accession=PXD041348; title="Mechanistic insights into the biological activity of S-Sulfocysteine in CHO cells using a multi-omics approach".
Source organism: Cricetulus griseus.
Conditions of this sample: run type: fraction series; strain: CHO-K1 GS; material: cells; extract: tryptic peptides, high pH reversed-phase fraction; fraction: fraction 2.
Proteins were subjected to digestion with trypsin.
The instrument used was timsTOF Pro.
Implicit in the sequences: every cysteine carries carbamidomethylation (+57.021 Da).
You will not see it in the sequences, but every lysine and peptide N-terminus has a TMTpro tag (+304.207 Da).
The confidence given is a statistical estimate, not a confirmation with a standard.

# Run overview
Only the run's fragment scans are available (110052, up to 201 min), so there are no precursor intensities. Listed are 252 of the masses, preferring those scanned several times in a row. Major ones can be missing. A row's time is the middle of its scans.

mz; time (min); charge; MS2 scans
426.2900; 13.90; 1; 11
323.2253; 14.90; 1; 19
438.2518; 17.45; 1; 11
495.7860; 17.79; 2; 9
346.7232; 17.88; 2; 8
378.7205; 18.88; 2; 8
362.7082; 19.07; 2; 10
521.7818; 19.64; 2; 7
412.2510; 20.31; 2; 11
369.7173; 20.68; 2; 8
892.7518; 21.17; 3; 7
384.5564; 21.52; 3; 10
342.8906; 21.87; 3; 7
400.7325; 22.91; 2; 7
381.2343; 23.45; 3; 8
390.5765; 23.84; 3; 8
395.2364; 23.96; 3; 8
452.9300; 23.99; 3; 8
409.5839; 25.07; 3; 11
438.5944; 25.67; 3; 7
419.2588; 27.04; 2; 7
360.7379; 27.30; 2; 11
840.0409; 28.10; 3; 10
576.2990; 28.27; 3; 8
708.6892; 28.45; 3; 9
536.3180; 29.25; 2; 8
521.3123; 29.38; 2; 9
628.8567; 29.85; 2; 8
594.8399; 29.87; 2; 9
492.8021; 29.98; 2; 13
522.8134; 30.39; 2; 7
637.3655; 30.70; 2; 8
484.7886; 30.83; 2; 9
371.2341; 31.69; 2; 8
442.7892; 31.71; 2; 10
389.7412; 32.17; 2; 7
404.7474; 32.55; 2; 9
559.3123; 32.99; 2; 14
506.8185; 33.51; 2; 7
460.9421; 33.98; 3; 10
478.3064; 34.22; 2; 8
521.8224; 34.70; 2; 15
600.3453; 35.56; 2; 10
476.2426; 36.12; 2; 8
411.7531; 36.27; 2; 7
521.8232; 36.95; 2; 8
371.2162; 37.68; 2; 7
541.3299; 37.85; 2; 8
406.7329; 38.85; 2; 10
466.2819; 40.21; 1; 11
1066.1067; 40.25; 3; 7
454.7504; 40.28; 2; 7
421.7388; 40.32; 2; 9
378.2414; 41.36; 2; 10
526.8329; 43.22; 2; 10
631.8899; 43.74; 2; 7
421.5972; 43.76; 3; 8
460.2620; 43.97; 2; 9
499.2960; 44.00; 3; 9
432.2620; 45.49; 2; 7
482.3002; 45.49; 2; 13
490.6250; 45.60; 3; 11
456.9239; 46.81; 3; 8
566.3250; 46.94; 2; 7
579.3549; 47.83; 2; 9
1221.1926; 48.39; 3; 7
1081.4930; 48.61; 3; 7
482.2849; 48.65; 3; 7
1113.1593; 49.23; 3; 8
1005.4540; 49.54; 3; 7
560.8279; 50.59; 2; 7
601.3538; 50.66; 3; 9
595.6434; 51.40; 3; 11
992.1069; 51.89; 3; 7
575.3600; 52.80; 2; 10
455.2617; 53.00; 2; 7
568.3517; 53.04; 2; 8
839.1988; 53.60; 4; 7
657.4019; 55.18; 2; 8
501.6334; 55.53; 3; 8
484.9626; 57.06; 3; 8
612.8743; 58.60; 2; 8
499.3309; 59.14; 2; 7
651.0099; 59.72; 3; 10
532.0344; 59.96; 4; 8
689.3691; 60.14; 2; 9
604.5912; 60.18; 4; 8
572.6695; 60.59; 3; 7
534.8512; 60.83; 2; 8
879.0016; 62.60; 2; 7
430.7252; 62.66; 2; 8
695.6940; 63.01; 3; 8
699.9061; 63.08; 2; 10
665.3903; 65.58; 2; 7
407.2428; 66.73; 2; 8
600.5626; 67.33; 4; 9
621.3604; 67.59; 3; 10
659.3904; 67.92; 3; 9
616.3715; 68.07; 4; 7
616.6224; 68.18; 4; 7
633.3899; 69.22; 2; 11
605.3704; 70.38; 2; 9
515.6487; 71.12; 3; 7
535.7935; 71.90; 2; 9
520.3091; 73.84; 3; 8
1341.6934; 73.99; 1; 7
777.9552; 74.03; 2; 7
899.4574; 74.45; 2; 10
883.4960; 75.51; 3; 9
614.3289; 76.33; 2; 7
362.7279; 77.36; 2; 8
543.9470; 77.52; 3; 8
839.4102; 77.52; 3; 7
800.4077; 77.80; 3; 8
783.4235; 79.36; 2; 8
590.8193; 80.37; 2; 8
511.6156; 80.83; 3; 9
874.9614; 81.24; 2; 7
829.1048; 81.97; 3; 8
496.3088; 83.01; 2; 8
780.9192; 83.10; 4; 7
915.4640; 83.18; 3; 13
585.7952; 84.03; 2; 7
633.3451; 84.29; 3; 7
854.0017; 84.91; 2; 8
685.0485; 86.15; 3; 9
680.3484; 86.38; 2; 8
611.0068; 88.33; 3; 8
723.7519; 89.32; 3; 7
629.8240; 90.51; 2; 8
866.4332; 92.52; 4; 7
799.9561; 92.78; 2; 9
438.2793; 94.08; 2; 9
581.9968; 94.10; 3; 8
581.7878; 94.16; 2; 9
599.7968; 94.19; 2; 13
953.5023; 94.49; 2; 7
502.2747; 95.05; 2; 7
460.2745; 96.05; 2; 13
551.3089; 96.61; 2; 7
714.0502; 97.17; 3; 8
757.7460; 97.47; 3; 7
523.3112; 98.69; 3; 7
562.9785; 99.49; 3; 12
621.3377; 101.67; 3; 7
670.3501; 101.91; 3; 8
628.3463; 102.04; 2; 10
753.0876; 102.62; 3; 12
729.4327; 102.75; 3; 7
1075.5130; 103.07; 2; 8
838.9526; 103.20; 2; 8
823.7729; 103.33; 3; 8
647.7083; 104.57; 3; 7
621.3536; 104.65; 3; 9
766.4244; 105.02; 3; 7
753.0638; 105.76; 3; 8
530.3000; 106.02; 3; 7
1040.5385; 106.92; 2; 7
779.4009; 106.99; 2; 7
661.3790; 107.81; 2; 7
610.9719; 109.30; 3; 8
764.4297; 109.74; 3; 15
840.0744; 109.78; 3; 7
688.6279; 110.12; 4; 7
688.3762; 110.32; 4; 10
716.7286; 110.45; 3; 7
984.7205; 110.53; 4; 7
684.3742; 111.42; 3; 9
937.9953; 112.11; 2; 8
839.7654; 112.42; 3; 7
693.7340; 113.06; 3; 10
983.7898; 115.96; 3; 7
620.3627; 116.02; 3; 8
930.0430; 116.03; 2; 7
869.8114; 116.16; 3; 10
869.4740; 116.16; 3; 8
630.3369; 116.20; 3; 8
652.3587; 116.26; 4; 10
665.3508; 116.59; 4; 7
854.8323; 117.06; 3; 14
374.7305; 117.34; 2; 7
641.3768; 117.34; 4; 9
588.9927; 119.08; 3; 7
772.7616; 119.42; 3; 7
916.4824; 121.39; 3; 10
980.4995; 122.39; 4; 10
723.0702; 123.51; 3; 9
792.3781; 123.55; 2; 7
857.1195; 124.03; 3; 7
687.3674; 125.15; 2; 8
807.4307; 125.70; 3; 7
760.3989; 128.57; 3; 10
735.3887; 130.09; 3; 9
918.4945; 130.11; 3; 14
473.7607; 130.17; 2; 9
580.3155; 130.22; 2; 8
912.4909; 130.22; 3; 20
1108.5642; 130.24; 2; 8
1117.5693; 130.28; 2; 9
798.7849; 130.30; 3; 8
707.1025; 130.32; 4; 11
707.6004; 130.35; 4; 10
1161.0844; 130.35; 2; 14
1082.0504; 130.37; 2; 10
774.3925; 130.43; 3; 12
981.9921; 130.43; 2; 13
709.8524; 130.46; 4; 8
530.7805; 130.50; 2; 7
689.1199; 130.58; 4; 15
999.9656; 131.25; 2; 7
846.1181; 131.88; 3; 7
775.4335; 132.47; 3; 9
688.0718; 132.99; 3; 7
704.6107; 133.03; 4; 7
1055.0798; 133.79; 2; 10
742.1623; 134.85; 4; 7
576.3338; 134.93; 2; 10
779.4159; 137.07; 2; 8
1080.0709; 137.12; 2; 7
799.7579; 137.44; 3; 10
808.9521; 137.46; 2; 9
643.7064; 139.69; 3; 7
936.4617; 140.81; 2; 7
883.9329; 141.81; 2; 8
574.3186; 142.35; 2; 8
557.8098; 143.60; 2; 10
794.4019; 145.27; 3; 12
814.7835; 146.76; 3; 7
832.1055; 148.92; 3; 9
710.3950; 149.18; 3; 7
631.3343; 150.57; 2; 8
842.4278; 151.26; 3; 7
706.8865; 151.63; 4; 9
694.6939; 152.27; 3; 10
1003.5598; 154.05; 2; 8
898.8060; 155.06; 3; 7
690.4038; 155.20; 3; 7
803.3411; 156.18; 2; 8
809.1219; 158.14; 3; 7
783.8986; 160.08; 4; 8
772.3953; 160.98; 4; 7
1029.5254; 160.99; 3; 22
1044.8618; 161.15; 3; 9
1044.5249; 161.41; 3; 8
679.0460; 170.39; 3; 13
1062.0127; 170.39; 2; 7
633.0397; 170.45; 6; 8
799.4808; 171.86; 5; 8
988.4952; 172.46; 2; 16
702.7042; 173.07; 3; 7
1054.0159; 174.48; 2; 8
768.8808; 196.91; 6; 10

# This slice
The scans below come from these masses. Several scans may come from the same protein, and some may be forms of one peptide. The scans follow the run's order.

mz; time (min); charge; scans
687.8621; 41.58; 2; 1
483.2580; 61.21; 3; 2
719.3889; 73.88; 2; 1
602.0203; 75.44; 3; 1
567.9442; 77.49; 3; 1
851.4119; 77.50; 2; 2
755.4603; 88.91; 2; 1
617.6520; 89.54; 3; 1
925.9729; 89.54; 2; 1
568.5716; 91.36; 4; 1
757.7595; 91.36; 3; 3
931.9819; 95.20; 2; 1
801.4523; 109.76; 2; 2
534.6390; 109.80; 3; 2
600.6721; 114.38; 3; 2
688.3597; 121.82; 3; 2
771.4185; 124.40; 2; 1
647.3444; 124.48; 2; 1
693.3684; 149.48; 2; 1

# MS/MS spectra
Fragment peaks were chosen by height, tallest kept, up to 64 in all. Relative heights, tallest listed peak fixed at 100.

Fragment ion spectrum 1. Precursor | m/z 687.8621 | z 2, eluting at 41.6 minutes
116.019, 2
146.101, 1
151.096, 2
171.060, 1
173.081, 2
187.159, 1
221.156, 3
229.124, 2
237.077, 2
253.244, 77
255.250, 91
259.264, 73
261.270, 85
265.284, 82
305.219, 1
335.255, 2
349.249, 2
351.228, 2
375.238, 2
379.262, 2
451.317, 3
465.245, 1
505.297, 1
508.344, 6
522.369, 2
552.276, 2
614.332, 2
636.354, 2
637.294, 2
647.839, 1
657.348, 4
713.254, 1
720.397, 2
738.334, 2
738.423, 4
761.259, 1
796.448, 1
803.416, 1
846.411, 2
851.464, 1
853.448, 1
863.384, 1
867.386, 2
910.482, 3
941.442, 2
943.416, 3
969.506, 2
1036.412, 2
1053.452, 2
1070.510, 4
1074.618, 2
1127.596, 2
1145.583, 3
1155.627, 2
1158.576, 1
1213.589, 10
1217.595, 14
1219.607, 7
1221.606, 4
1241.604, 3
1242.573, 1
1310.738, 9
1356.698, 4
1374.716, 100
Interpreted peaks:
ion	m/z
y1	451.32
b1	465.25
y2	508.34
b3	637.29
b4	738.33
y4	738.42
y5	853.45
b5	867.39
y6	910.48
parent	1374.72
Leading candidate: CGDTEGK (medium)
Source protein: 2-oxoglutarate dehydrogenase complex component E1 (H671_1g1694, A0A061IPE2), if the peptide is right

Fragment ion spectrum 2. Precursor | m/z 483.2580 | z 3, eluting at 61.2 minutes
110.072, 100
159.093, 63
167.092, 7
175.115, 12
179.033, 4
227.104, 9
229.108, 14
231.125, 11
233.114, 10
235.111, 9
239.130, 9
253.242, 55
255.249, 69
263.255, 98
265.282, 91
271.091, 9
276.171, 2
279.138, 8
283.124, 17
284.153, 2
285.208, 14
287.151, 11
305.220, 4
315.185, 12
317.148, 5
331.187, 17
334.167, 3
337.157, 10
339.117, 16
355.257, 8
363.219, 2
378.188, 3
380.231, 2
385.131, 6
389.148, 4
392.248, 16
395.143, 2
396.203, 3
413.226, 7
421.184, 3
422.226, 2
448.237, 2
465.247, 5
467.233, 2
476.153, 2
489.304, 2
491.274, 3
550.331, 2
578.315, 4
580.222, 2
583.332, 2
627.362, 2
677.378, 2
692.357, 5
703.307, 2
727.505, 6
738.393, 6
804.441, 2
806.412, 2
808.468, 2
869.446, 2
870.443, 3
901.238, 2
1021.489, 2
Interpreted peaks:
ion	m/z
immonium H	110.07
immonium W	159.09
y2	276.17
b1	392.25
y3-NH3	396.20
y3	413.23
a2	550.33
b2	578.32
y5	627.36
b3	692.36
y6-H2O	738.39
y7	870.44
Leading candidate: SWNETLHTR (high)
Source protein: ATP synthase peripheral stalk subunit d, mitochondrial (Atp5pd, G3GTF9)

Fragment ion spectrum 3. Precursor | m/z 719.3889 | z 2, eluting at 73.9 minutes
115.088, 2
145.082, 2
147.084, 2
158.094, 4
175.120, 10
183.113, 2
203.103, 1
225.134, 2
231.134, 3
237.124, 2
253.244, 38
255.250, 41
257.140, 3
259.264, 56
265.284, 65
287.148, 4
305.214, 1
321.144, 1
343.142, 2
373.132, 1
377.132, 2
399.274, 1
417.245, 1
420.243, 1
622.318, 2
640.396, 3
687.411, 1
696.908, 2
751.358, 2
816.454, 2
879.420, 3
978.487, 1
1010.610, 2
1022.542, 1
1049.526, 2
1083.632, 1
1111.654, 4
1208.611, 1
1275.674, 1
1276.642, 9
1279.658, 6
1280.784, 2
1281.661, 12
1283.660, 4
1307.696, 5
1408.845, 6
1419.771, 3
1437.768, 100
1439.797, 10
Interpreted peaks:
ion	m/z
y1-NH3	158.09
y1	175.12
tag ion	305.21
b3	622.32
y6	687.41
b4	751.36
y7	816.45
b5	879.42
b6	978.49
b7	1049.53
parent	1437.77
Leading candidate: GMEEQVAITR (fairly high)
Source protein: 2-oxoglutarate dehydrogenase complex component E1 (H671_1g1694, A0A061IPE2)

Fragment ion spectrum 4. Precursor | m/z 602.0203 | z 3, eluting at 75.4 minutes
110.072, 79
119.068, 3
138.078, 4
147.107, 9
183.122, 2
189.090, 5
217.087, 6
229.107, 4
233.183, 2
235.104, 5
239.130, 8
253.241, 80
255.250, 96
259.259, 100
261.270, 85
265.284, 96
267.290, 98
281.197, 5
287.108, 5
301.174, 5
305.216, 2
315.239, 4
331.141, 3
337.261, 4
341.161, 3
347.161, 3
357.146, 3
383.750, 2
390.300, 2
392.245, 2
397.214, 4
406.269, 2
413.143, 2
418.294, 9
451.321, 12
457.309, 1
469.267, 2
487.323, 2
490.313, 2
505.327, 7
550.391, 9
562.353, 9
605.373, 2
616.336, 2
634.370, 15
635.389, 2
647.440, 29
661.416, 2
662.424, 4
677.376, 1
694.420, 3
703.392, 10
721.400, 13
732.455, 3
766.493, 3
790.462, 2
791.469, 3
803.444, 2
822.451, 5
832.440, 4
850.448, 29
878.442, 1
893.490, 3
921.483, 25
Interpreted peaks:
ion	m/z
immonium H	110.07
tag ion	305.22
a1	390.30
b1	418.29
y1	451.32
b2-H2O	487.32
b2	505.33
y2	550.39
b3	634.37
y3	647.44
b10²⁺	677.38
b4-H2O	703.39
b4	721.40
y4-H2O	766.49
a5	822.45
b5-H2O	832.44
b5	850.45
a6	893.49
b6	921.48
Leading candidate: ISESEAVHPVK (high)
Source protein: Malonyl-CoA decarboxylase, mitochondrial (Mlycd, A0A3L7HTW1)

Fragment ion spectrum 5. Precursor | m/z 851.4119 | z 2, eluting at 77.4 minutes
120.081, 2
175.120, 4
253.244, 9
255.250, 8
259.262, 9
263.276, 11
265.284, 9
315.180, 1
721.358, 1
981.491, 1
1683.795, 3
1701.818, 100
Interpreted peaks:
ion	m/z
immonium F	120.08
y1	175.12
b4	721.36
parent	1701.82
Leading candidate: NCAAFLSESQDR (low)
Source protein: ATP synthase peripheral stalk subunit d, mitochondrial (Atp5pd, G3GTF9), if the peptide is right

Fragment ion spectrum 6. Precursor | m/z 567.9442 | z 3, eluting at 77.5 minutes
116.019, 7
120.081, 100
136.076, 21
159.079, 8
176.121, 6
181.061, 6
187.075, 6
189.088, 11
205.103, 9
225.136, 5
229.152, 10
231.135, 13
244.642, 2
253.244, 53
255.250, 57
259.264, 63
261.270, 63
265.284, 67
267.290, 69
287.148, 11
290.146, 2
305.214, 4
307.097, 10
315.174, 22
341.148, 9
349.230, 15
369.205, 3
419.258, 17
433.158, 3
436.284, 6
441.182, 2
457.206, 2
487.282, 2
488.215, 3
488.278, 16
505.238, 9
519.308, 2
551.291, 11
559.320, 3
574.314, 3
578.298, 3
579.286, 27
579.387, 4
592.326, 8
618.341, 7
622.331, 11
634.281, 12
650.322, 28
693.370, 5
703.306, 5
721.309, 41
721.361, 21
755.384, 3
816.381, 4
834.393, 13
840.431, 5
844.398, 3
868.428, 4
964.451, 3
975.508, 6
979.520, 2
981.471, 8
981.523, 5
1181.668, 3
Interpreted peaks:
ion	m/z
immonium F	120.08
y2	290.15
tag ion	305.21
b1	419.26
y4-NH3	488.22
y4	505.24
a2	551.29
b2	579.29
a3	622.33
y5	634.28
b3	650.32
a4	693.37
y6-H2O	703.31
y6	721.31
b4	721.36
y7-H2O	816.38
y7	834.39
a5	840.43
b5	868.43
y8-NH3	964.45
y8	981.47
b6	981.52
Leading candidate: NCAAFLSESQDR (high)
Source protein: ATP synthase peripheral stalk subunit d, mitochondrial (Atp5pd, G3GTF9)

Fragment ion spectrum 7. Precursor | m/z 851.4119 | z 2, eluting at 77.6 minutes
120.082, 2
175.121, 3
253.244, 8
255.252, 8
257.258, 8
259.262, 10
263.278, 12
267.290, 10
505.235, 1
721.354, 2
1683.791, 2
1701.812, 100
Interpreted peaks:
ion	m/z
immonium F	120.08
y1	175.12
y4	505.24
b4	721.35
parent	1701.81
Leading candidate: NCAAFLSESQDR (fairly high)
Source protein: ATP synthase peripheral stalk subunit d, mitochondrial (Atp5pd, G3GTF9)

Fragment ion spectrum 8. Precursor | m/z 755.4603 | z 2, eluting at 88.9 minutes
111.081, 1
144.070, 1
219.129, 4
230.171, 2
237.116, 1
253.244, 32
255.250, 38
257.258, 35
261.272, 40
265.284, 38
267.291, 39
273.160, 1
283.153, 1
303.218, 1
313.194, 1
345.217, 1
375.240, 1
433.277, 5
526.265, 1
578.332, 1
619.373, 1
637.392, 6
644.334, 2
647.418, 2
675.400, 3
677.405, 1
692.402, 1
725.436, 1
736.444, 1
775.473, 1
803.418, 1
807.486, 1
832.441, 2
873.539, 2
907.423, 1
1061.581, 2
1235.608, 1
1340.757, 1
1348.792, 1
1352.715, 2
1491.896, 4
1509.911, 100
Interpreted peaks:
ion	m/z
b1	433.28
y3-H2O	619.37
y3	637.39
b3	675.40
y4	736.44
b5	873.54
parent	1509.91
Leading candidate: QLEVVGEK (fairly high)
Source protein: Dolichyl-phosphate-mannose--protein mannosyltransferase (Pomt1, A0A8C2MII9)

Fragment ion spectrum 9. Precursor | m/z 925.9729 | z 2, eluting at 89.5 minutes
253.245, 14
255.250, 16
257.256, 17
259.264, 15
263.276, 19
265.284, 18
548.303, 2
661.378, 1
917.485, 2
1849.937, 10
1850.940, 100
Interpreted peaks:
ion	m/z
b2	548.30
b3	661.38
parent	1850.94
Leading candidate: NEIFTDSECK (low)
Source protein: Malonyl-CoA decarboxylase, mitochondrial (Mlycd, A0A3L7HTW1), if the peptide is right

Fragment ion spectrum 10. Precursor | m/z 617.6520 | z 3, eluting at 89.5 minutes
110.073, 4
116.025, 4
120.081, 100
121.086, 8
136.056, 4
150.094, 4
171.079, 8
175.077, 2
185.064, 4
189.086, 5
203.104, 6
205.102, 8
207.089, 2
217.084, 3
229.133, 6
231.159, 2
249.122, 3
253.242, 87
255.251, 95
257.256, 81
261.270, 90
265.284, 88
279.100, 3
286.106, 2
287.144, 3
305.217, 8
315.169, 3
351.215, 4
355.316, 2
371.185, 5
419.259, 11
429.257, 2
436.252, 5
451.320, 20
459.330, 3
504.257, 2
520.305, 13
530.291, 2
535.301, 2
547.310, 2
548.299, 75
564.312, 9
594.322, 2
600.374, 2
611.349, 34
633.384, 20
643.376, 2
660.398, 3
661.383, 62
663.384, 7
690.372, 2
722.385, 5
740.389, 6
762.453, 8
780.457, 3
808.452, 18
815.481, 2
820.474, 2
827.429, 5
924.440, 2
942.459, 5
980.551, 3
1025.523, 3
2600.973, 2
Interpreted peaks:
ion	m/z
immonium F	120.08
immonium F 13C	121.09
tag ion	305.22
b1	419.26
y1	451.32
a2	520.31
b2-H2O	530.29
b2	548.30
y2-NH3	594.32
y2	611.35
a3	633.38
b3-H2O	643.38
b3	661.38
y3-H2O	722.39
y3	740.39
a4	780.46
b4	808.45
y4	827.43
y5-H2O	924.44
y5	942.46
Leading candidate: NEIFTDSECK (high)
Source protein: Malonyl-CoA decarboxylase, mitochondrial (Mlycd, A0A3L7HTW1)

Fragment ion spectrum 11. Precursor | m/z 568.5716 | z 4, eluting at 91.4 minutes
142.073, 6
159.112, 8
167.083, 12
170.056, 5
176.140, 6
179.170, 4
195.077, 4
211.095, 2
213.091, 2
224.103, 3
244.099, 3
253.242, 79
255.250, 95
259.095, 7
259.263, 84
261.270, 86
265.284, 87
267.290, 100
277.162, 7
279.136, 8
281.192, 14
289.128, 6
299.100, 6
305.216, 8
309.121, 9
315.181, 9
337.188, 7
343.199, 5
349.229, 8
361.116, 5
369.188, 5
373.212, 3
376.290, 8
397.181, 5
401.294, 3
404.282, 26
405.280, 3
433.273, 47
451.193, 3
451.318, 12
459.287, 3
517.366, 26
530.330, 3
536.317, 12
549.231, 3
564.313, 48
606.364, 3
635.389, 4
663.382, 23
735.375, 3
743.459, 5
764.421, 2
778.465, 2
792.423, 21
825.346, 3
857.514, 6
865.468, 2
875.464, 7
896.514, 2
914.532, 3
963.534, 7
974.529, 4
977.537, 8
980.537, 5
Interpreted peaks:
ion	m/z
tag ion	305.22
a1	376.29
b1	404.28
y1	451.32
b2	517.37
parent-NH3⁴⁺	564.31
b4	743.46
y4	778.47
b5	857.51
b6-H2O	896.51
b6	914.53
Leading candidate: VIPENGPAAQDPNNVK (fairly high)
Source protein: 2-oxoglutarate dehydrogenase complex component E1 (H671_1g1694, A0A061IPE2)

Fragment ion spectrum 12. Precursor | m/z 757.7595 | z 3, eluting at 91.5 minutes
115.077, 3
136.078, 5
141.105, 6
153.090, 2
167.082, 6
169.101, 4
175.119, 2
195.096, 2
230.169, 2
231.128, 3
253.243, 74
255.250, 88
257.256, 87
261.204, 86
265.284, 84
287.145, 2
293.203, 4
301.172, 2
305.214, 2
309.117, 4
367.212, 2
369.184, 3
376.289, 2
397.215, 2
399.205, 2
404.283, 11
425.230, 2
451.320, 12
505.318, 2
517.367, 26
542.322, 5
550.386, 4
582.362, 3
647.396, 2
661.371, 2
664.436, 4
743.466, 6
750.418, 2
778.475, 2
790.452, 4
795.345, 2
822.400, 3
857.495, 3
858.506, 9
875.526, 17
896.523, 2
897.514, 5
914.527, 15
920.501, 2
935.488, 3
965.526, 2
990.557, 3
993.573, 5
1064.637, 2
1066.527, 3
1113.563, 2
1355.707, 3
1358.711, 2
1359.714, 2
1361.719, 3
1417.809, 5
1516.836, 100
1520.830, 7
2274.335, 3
Same neutral mass as scan 11, in a different charge state and at about the same time. The peaks in common include that scan's b1, b2, b4, b6, y1 and y4.
Interpreted peaks:
ion	m/z
tag ion	305.21
a1	376.29
b1	404.28
y1	451.32
b2	517.37
y2	550.39
y3	664.44
b4	743.47
y4	778.48
y5-NH3	858.51
y5	875.53
b6-H2O	896.52
b6	914.53
y6	990.56
b7-H2O	993.57
Leading candidate: VIPENGPAAQDPNNVK (high)
Source protein: 2-oxoglutarate dehydrogenase complex component E1 (H671_1g1694, A0A061IPE2)

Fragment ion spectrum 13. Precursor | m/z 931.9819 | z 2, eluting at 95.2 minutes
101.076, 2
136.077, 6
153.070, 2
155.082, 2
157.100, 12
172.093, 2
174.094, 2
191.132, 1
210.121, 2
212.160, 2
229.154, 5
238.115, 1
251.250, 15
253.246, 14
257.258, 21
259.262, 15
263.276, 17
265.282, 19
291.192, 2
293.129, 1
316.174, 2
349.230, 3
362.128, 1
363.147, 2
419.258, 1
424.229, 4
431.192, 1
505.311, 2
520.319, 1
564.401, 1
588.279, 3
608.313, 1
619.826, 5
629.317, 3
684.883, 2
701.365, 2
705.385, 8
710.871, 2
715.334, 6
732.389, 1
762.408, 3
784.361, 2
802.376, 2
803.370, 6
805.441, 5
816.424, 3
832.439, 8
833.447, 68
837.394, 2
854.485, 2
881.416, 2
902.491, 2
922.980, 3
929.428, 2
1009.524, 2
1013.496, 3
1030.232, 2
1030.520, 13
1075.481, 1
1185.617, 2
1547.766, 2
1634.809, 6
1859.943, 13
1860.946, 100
Interpreted peaks:
ion	m/z
immonium Y	136.08
y2	229.15
b1	419.26
b4	705.39
b5	762.41
b6-NH3	816.42
b6	833.45
parent-H2O²⁺	922.98
y10-NH3	1013.50
y10	1030.52
b10	1185.62
b13	1547.77
b14	1634.81
Leading candidate: NTNAGAPPGTAYQSPL (medium)
Source protein: 2-oxoglutarate dehydrogenase complex component E1 (H671_1g1694, A0A061IPE2), if the peptide is right

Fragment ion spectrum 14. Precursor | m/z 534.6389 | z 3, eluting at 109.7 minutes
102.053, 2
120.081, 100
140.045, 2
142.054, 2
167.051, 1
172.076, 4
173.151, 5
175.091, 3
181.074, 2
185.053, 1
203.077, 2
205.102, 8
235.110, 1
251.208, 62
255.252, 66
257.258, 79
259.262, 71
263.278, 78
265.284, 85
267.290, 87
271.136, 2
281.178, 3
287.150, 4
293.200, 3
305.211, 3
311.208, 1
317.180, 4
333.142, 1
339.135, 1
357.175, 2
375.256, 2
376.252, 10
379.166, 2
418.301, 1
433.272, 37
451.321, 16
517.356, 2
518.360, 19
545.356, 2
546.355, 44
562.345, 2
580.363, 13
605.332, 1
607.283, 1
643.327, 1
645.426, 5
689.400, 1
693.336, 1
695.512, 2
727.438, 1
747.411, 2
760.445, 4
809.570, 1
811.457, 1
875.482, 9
Interpreted peaks:
ion	m/z
immonium F	120.08
b1	376.25
b2	433.27
y1	451.32
a3	518.36
b3	546.36
y2-H2O	562.35
y2	580.36
b4	645.43
y3	727.44
b5	760.45
b6	875.48
Leading candidate: AGLVDDFEK (high)
Source protein: ATP synthase peripheral stalk subunit d, mitochondrial (Atp5pd, G3GTF9)

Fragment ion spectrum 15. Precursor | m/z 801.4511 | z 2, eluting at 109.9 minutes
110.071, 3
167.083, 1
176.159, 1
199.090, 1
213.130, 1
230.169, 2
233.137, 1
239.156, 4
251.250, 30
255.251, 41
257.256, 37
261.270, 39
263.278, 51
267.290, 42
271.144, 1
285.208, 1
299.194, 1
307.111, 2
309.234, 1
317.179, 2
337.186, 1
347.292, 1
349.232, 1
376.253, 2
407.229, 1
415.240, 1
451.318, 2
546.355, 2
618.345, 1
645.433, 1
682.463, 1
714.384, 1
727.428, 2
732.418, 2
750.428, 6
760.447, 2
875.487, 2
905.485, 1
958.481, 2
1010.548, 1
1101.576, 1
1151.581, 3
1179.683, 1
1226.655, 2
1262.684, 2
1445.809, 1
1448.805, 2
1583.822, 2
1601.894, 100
The same neutral mass as scan 14, at another charge and at about the same time. Recurring here: scan 14's b1, b3, b4, b5, b6, y1 and y3.
Interpreted peaks:
ion	m/z
b1	376.25
y1	451.32
b3	546.36
b4	645.43
y3	727.43
b5	760.45
b6	875.49
b8	1151.58
y8	1226.66
parent	1601.89
Leading candidate: AGLVDDFEK (fairly high)
Source protein: ATP synthase peripheral stalk subunit d, mitochondrial (Atp5pd, G3GTF9)

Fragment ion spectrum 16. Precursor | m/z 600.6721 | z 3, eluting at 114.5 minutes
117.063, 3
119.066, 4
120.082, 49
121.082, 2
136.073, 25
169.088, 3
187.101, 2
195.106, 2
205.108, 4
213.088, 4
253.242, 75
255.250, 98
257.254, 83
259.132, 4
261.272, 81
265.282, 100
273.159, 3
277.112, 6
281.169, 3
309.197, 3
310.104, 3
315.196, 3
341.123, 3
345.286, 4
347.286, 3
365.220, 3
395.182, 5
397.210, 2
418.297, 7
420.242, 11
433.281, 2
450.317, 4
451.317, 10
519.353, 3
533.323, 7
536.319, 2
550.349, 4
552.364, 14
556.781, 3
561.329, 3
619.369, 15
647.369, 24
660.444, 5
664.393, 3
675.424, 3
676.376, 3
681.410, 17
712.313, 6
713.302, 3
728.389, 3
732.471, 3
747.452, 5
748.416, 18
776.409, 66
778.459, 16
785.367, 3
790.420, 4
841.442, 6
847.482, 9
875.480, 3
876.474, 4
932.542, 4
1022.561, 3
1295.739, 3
Interpreted peaks:
ion	m/z
immonium F	120.08
b1	420.24
y1	451.32
b2	533.32
y2	552.36
a3	619.37
b3	647.37
y3-NH3	664.39
y3	681.41
a4	748.42
b4	776.41
y4	778.46
a5	847.48
b5	875.48
b6	1022.56
Leading candidate: DLNEVFPETK (high)
Source protein: ATP synthase peripheral stalk subunit d, mitochondrial (Atp5pd, G3GTF9)

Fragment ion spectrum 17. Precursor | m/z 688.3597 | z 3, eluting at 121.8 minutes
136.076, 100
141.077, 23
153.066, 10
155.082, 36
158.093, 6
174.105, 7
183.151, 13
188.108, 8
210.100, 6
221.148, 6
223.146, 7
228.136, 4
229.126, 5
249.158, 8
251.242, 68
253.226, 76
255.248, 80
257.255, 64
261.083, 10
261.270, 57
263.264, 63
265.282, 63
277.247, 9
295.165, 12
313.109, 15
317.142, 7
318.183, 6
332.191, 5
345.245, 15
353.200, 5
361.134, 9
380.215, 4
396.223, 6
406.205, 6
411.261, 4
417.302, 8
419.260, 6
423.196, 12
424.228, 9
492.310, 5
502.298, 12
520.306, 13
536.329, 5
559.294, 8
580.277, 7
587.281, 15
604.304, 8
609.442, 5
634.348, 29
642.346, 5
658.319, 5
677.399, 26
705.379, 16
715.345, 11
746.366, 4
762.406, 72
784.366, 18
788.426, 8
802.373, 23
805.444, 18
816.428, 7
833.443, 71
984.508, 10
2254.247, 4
Interpreted peaks:
ion	m/z
immonium Y	136.08
y4-H2O	411.26
b1	419.26
a2	492.31
b2-H2O	502.30
b2	520.31
int PPGTAY	587.28
b3	634.35
b4	705.38
b5	762.41
a6	805.44
b6	833.44
Leading candidate: NTNAGAPPGTAYQSPLSL (medium)
Source protein: 2-oxoglutarate dehydrogenase complex component E1 (H671_1g1694, A0A061IPE2), if the peptide is right

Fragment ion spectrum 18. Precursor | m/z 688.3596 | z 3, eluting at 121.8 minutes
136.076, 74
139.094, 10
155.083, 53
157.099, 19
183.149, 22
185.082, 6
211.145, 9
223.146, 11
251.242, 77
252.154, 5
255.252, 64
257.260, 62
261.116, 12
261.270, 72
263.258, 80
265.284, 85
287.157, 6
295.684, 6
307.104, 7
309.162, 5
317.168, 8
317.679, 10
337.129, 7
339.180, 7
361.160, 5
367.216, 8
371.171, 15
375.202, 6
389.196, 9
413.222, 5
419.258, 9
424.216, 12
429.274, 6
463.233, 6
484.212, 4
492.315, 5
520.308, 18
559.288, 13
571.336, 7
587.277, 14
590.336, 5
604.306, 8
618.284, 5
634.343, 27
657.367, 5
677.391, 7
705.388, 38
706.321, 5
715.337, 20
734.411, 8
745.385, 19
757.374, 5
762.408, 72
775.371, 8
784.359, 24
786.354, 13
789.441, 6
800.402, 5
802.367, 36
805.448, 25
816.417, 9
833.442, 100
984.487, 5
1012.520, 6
Interpreted peaks:
ion	m/z
immonium Y	136.08
b1	419.26
y4	429.27
a2	492.32
b2	520.31
b3	634.34
a4	677.39
b4	705.39
a5	734.41
b5-NH3	745.39
b5	762.41
a6	805.45
b6-NH3	816.42
b6	833.44
Leading candidate: NTNAGAPPGTAYQSPLSL (fairly high)
Source protein: 2-oxoglutarate dehydrogenase complex component E1 (H671_1g1694, A0A061IPE2)

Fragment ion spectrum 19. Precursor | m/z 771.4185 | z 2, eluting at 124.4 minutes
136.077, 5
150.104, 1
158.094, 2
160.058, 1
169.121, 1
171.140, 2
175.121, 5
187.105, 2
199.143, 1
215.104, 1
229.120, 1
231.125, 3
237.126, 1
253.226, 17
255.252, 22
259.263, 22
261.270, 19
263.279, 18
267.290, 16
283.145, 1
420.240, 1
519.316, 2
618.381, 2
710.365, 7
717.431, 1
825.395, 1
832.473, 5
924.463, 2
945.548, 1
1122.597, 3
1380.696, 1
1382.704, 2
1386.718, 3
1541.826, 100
Interpreted peaks:
ion	m/z
immonium Y	136.08
y1-NH3	158.09
y1	175.12
b1	420.24
b2	519.32
b3	618.38
y5	710.37
y6	825.40
b5	832.47
y7	924.46
b6	945.55
y9	1122.60
parent	1541.83
Leading candidate: DVVVDLVCYR (fairly high)
Source protein: 2-oxoglutarate dehydrogenase complex component E1 (H671_1g1694, A0A061IPE2)

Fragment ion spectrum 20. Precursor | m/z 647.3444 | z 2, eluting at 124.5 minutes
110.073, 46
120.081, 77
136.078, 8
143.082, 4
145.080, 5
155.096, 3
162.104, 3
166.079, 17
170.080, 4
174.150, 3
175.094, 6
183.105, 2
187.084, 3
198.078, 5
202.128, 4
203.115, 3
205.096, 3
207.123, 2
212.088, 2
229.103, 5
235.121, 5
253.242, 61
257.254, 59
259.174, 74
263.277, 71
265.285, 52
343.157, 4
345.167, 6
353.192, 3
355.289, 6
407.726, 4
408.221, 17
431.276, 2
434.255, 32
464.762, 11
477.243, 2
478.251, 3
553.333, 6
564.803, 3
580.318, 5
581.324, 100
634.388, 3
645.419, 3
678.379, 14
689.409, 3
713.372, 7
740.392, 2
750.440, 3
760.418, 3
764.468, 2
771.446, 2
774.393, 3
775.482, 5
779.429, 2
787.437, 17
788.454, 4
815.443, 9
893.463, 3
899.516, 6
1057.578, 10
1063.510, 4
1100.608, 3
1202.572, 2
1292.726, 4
Interpreted peaks:
ion	m/z
immonium H	110.07
immonium F	120.08
b4²⁺	408.22
b1	434.26
b5²⁺	464.76
int PHLE	477.24
a2	553.33
b7²⁺	564.80
b2	581.32
b3	678.38
y6	713.37
a4	787.44
b4	815.44
b6	1057.58
Leading candidate: EFPHLEAF (high)
Source protein: Malonyl-CoA decarboxylase, mitochondrial (Mlycd, A0A3L7HTW1)

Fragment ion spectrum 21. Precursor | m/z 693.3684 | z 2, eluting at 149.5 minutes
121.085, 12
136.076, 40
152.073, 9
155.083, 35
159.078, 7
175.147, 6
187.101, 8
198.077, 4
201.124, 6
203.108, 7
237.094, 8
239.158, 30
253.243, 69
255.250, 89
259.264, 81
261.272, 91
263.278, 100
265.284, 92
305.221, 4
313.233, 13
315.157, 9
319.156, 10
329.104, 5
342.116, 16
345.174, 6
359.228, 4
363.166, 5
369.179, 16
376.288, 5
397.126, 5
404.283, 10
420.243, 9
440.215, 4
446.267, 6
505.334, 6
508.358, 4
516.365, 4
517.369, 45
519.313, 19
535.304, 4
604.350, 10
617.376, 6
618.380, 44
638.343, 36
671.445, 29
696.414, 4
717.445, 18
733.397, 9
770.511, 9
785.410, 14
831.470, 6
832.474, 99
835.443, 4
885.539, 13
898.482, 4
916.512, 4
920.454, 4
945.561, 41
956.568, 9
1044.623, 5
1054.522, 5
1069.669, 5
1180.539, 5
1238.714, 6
Compared with scan 19, the neutral mass is about 156.10 Da lighter. Recurring here: that scan's b1, b2, b3, b5 and b6.
Interpreted peaks:
ion	m/z
immonium Y	136.08
y2	342.12
b1	420.24
b2	519.31
b3	618.38
b4	717.45
b5	832.47
b6	945.56
b7	1044.62
Leading candidate: DVVVDLVCY (high)
Source protein: 2-oxoglutarate dehydrogenase complex component E1 (H671_1g1694, A0A061IPE2)

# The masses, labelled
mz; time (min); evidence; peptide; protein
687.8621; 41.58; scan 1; CGDTEGK (uncertain); 2-oxoglutarate dehydrogenase complex component E1 (A0A061IPE2), if the peptide is right
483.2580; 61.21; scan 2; SWNETLHTR; Atp5pd
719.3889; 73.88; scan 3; GMEEQVAITR; 2-oxoglutarate dehydrogenase complex component E1 (A0A061IPE2)
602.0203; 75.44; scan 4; ISESEAVHPVK; Mlycd
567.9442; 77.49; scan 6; NCAAFLSESQDR; Atp5pd
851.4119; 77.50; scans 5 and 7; NCAAFLSESQDR; Atp5pd
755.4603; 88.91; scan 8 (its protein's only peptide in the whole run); QLEVVGEK; Pomt1 (rests on one peptide)
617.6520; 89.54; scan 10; NEIFTDSECK; Mlycd
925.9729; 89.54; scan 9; NEIFTDSECK (uncertain); Mlycd, if the peptide is right
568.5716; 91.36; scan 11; VIPENGPAAQDPNNVK; 2-oxoglutarate dehydrogenase complex component E1 (A0A061IPE2)
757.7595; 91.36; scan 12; VIPENGPAAQDPNNVK; 2-oxoglutarate dehydrogenase complex component E1 (A0A061IPE2)
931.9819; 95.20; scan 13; NTNAGAPPGTAYQSPL (uncertain); 2-oxoglutarate dehydrogenase complex component E1 (A0A061IPE2), if the peptide is right
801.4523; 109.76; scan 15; AGLVDDFEK; Atp5pd
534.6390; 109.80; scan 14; AGLVDDFEK; Atp5pd
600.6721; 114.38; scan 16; DLNEVFPETK; Atp5pd
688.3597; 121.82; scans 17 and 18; NTNAGAPPGTAYQSPLSL; 2-oxoglutarate dehydrogenase complex component E1 (A0A061IPE2)
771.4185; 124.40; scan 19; DVVVDLVCYR; 2-oxoglutarate dehydrogenase complex component E1 (A0A061IPE2)
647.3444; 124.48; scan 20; EFPHLEAF; Mlycd
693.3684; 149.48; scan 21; DVVVDLVCY; 2-oxoglutarate dehydrogenase complex component E1 (A0A061IPE2)

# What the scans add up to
- Scans 2, 6, 7, 14, 15 and 16: 4 peptides of ATP synthase peripheral stalk subunit d, mitochondrial (Atp5pd, G3GTF9). These scans cover residues 33-41, 64-72, 100-111 and 135-144 of its 161 residues. Scan 5 may belong here too.
- Scans 3, 11, 12, 18, 19 and 21: 5 peptides of 2-oxoglutarate dehydrogenase complex component E1 (H671_1g1694, A0A061IPE2). These scans cover residues 82-99, 529-538, 913-928 and 949-958 of its 1052 residues. Scans 1, 13 and 17 may belong here too.
- Scans 4, 10 and 20: 3 peptides of Malonyl-CoA decarboxylase, mitochondrial (Mlycd, A0A3L7HTW1). These scans cover residues 211-221, 317-324 and 351-360 of its 492 residues. Scan 9 may belong here too.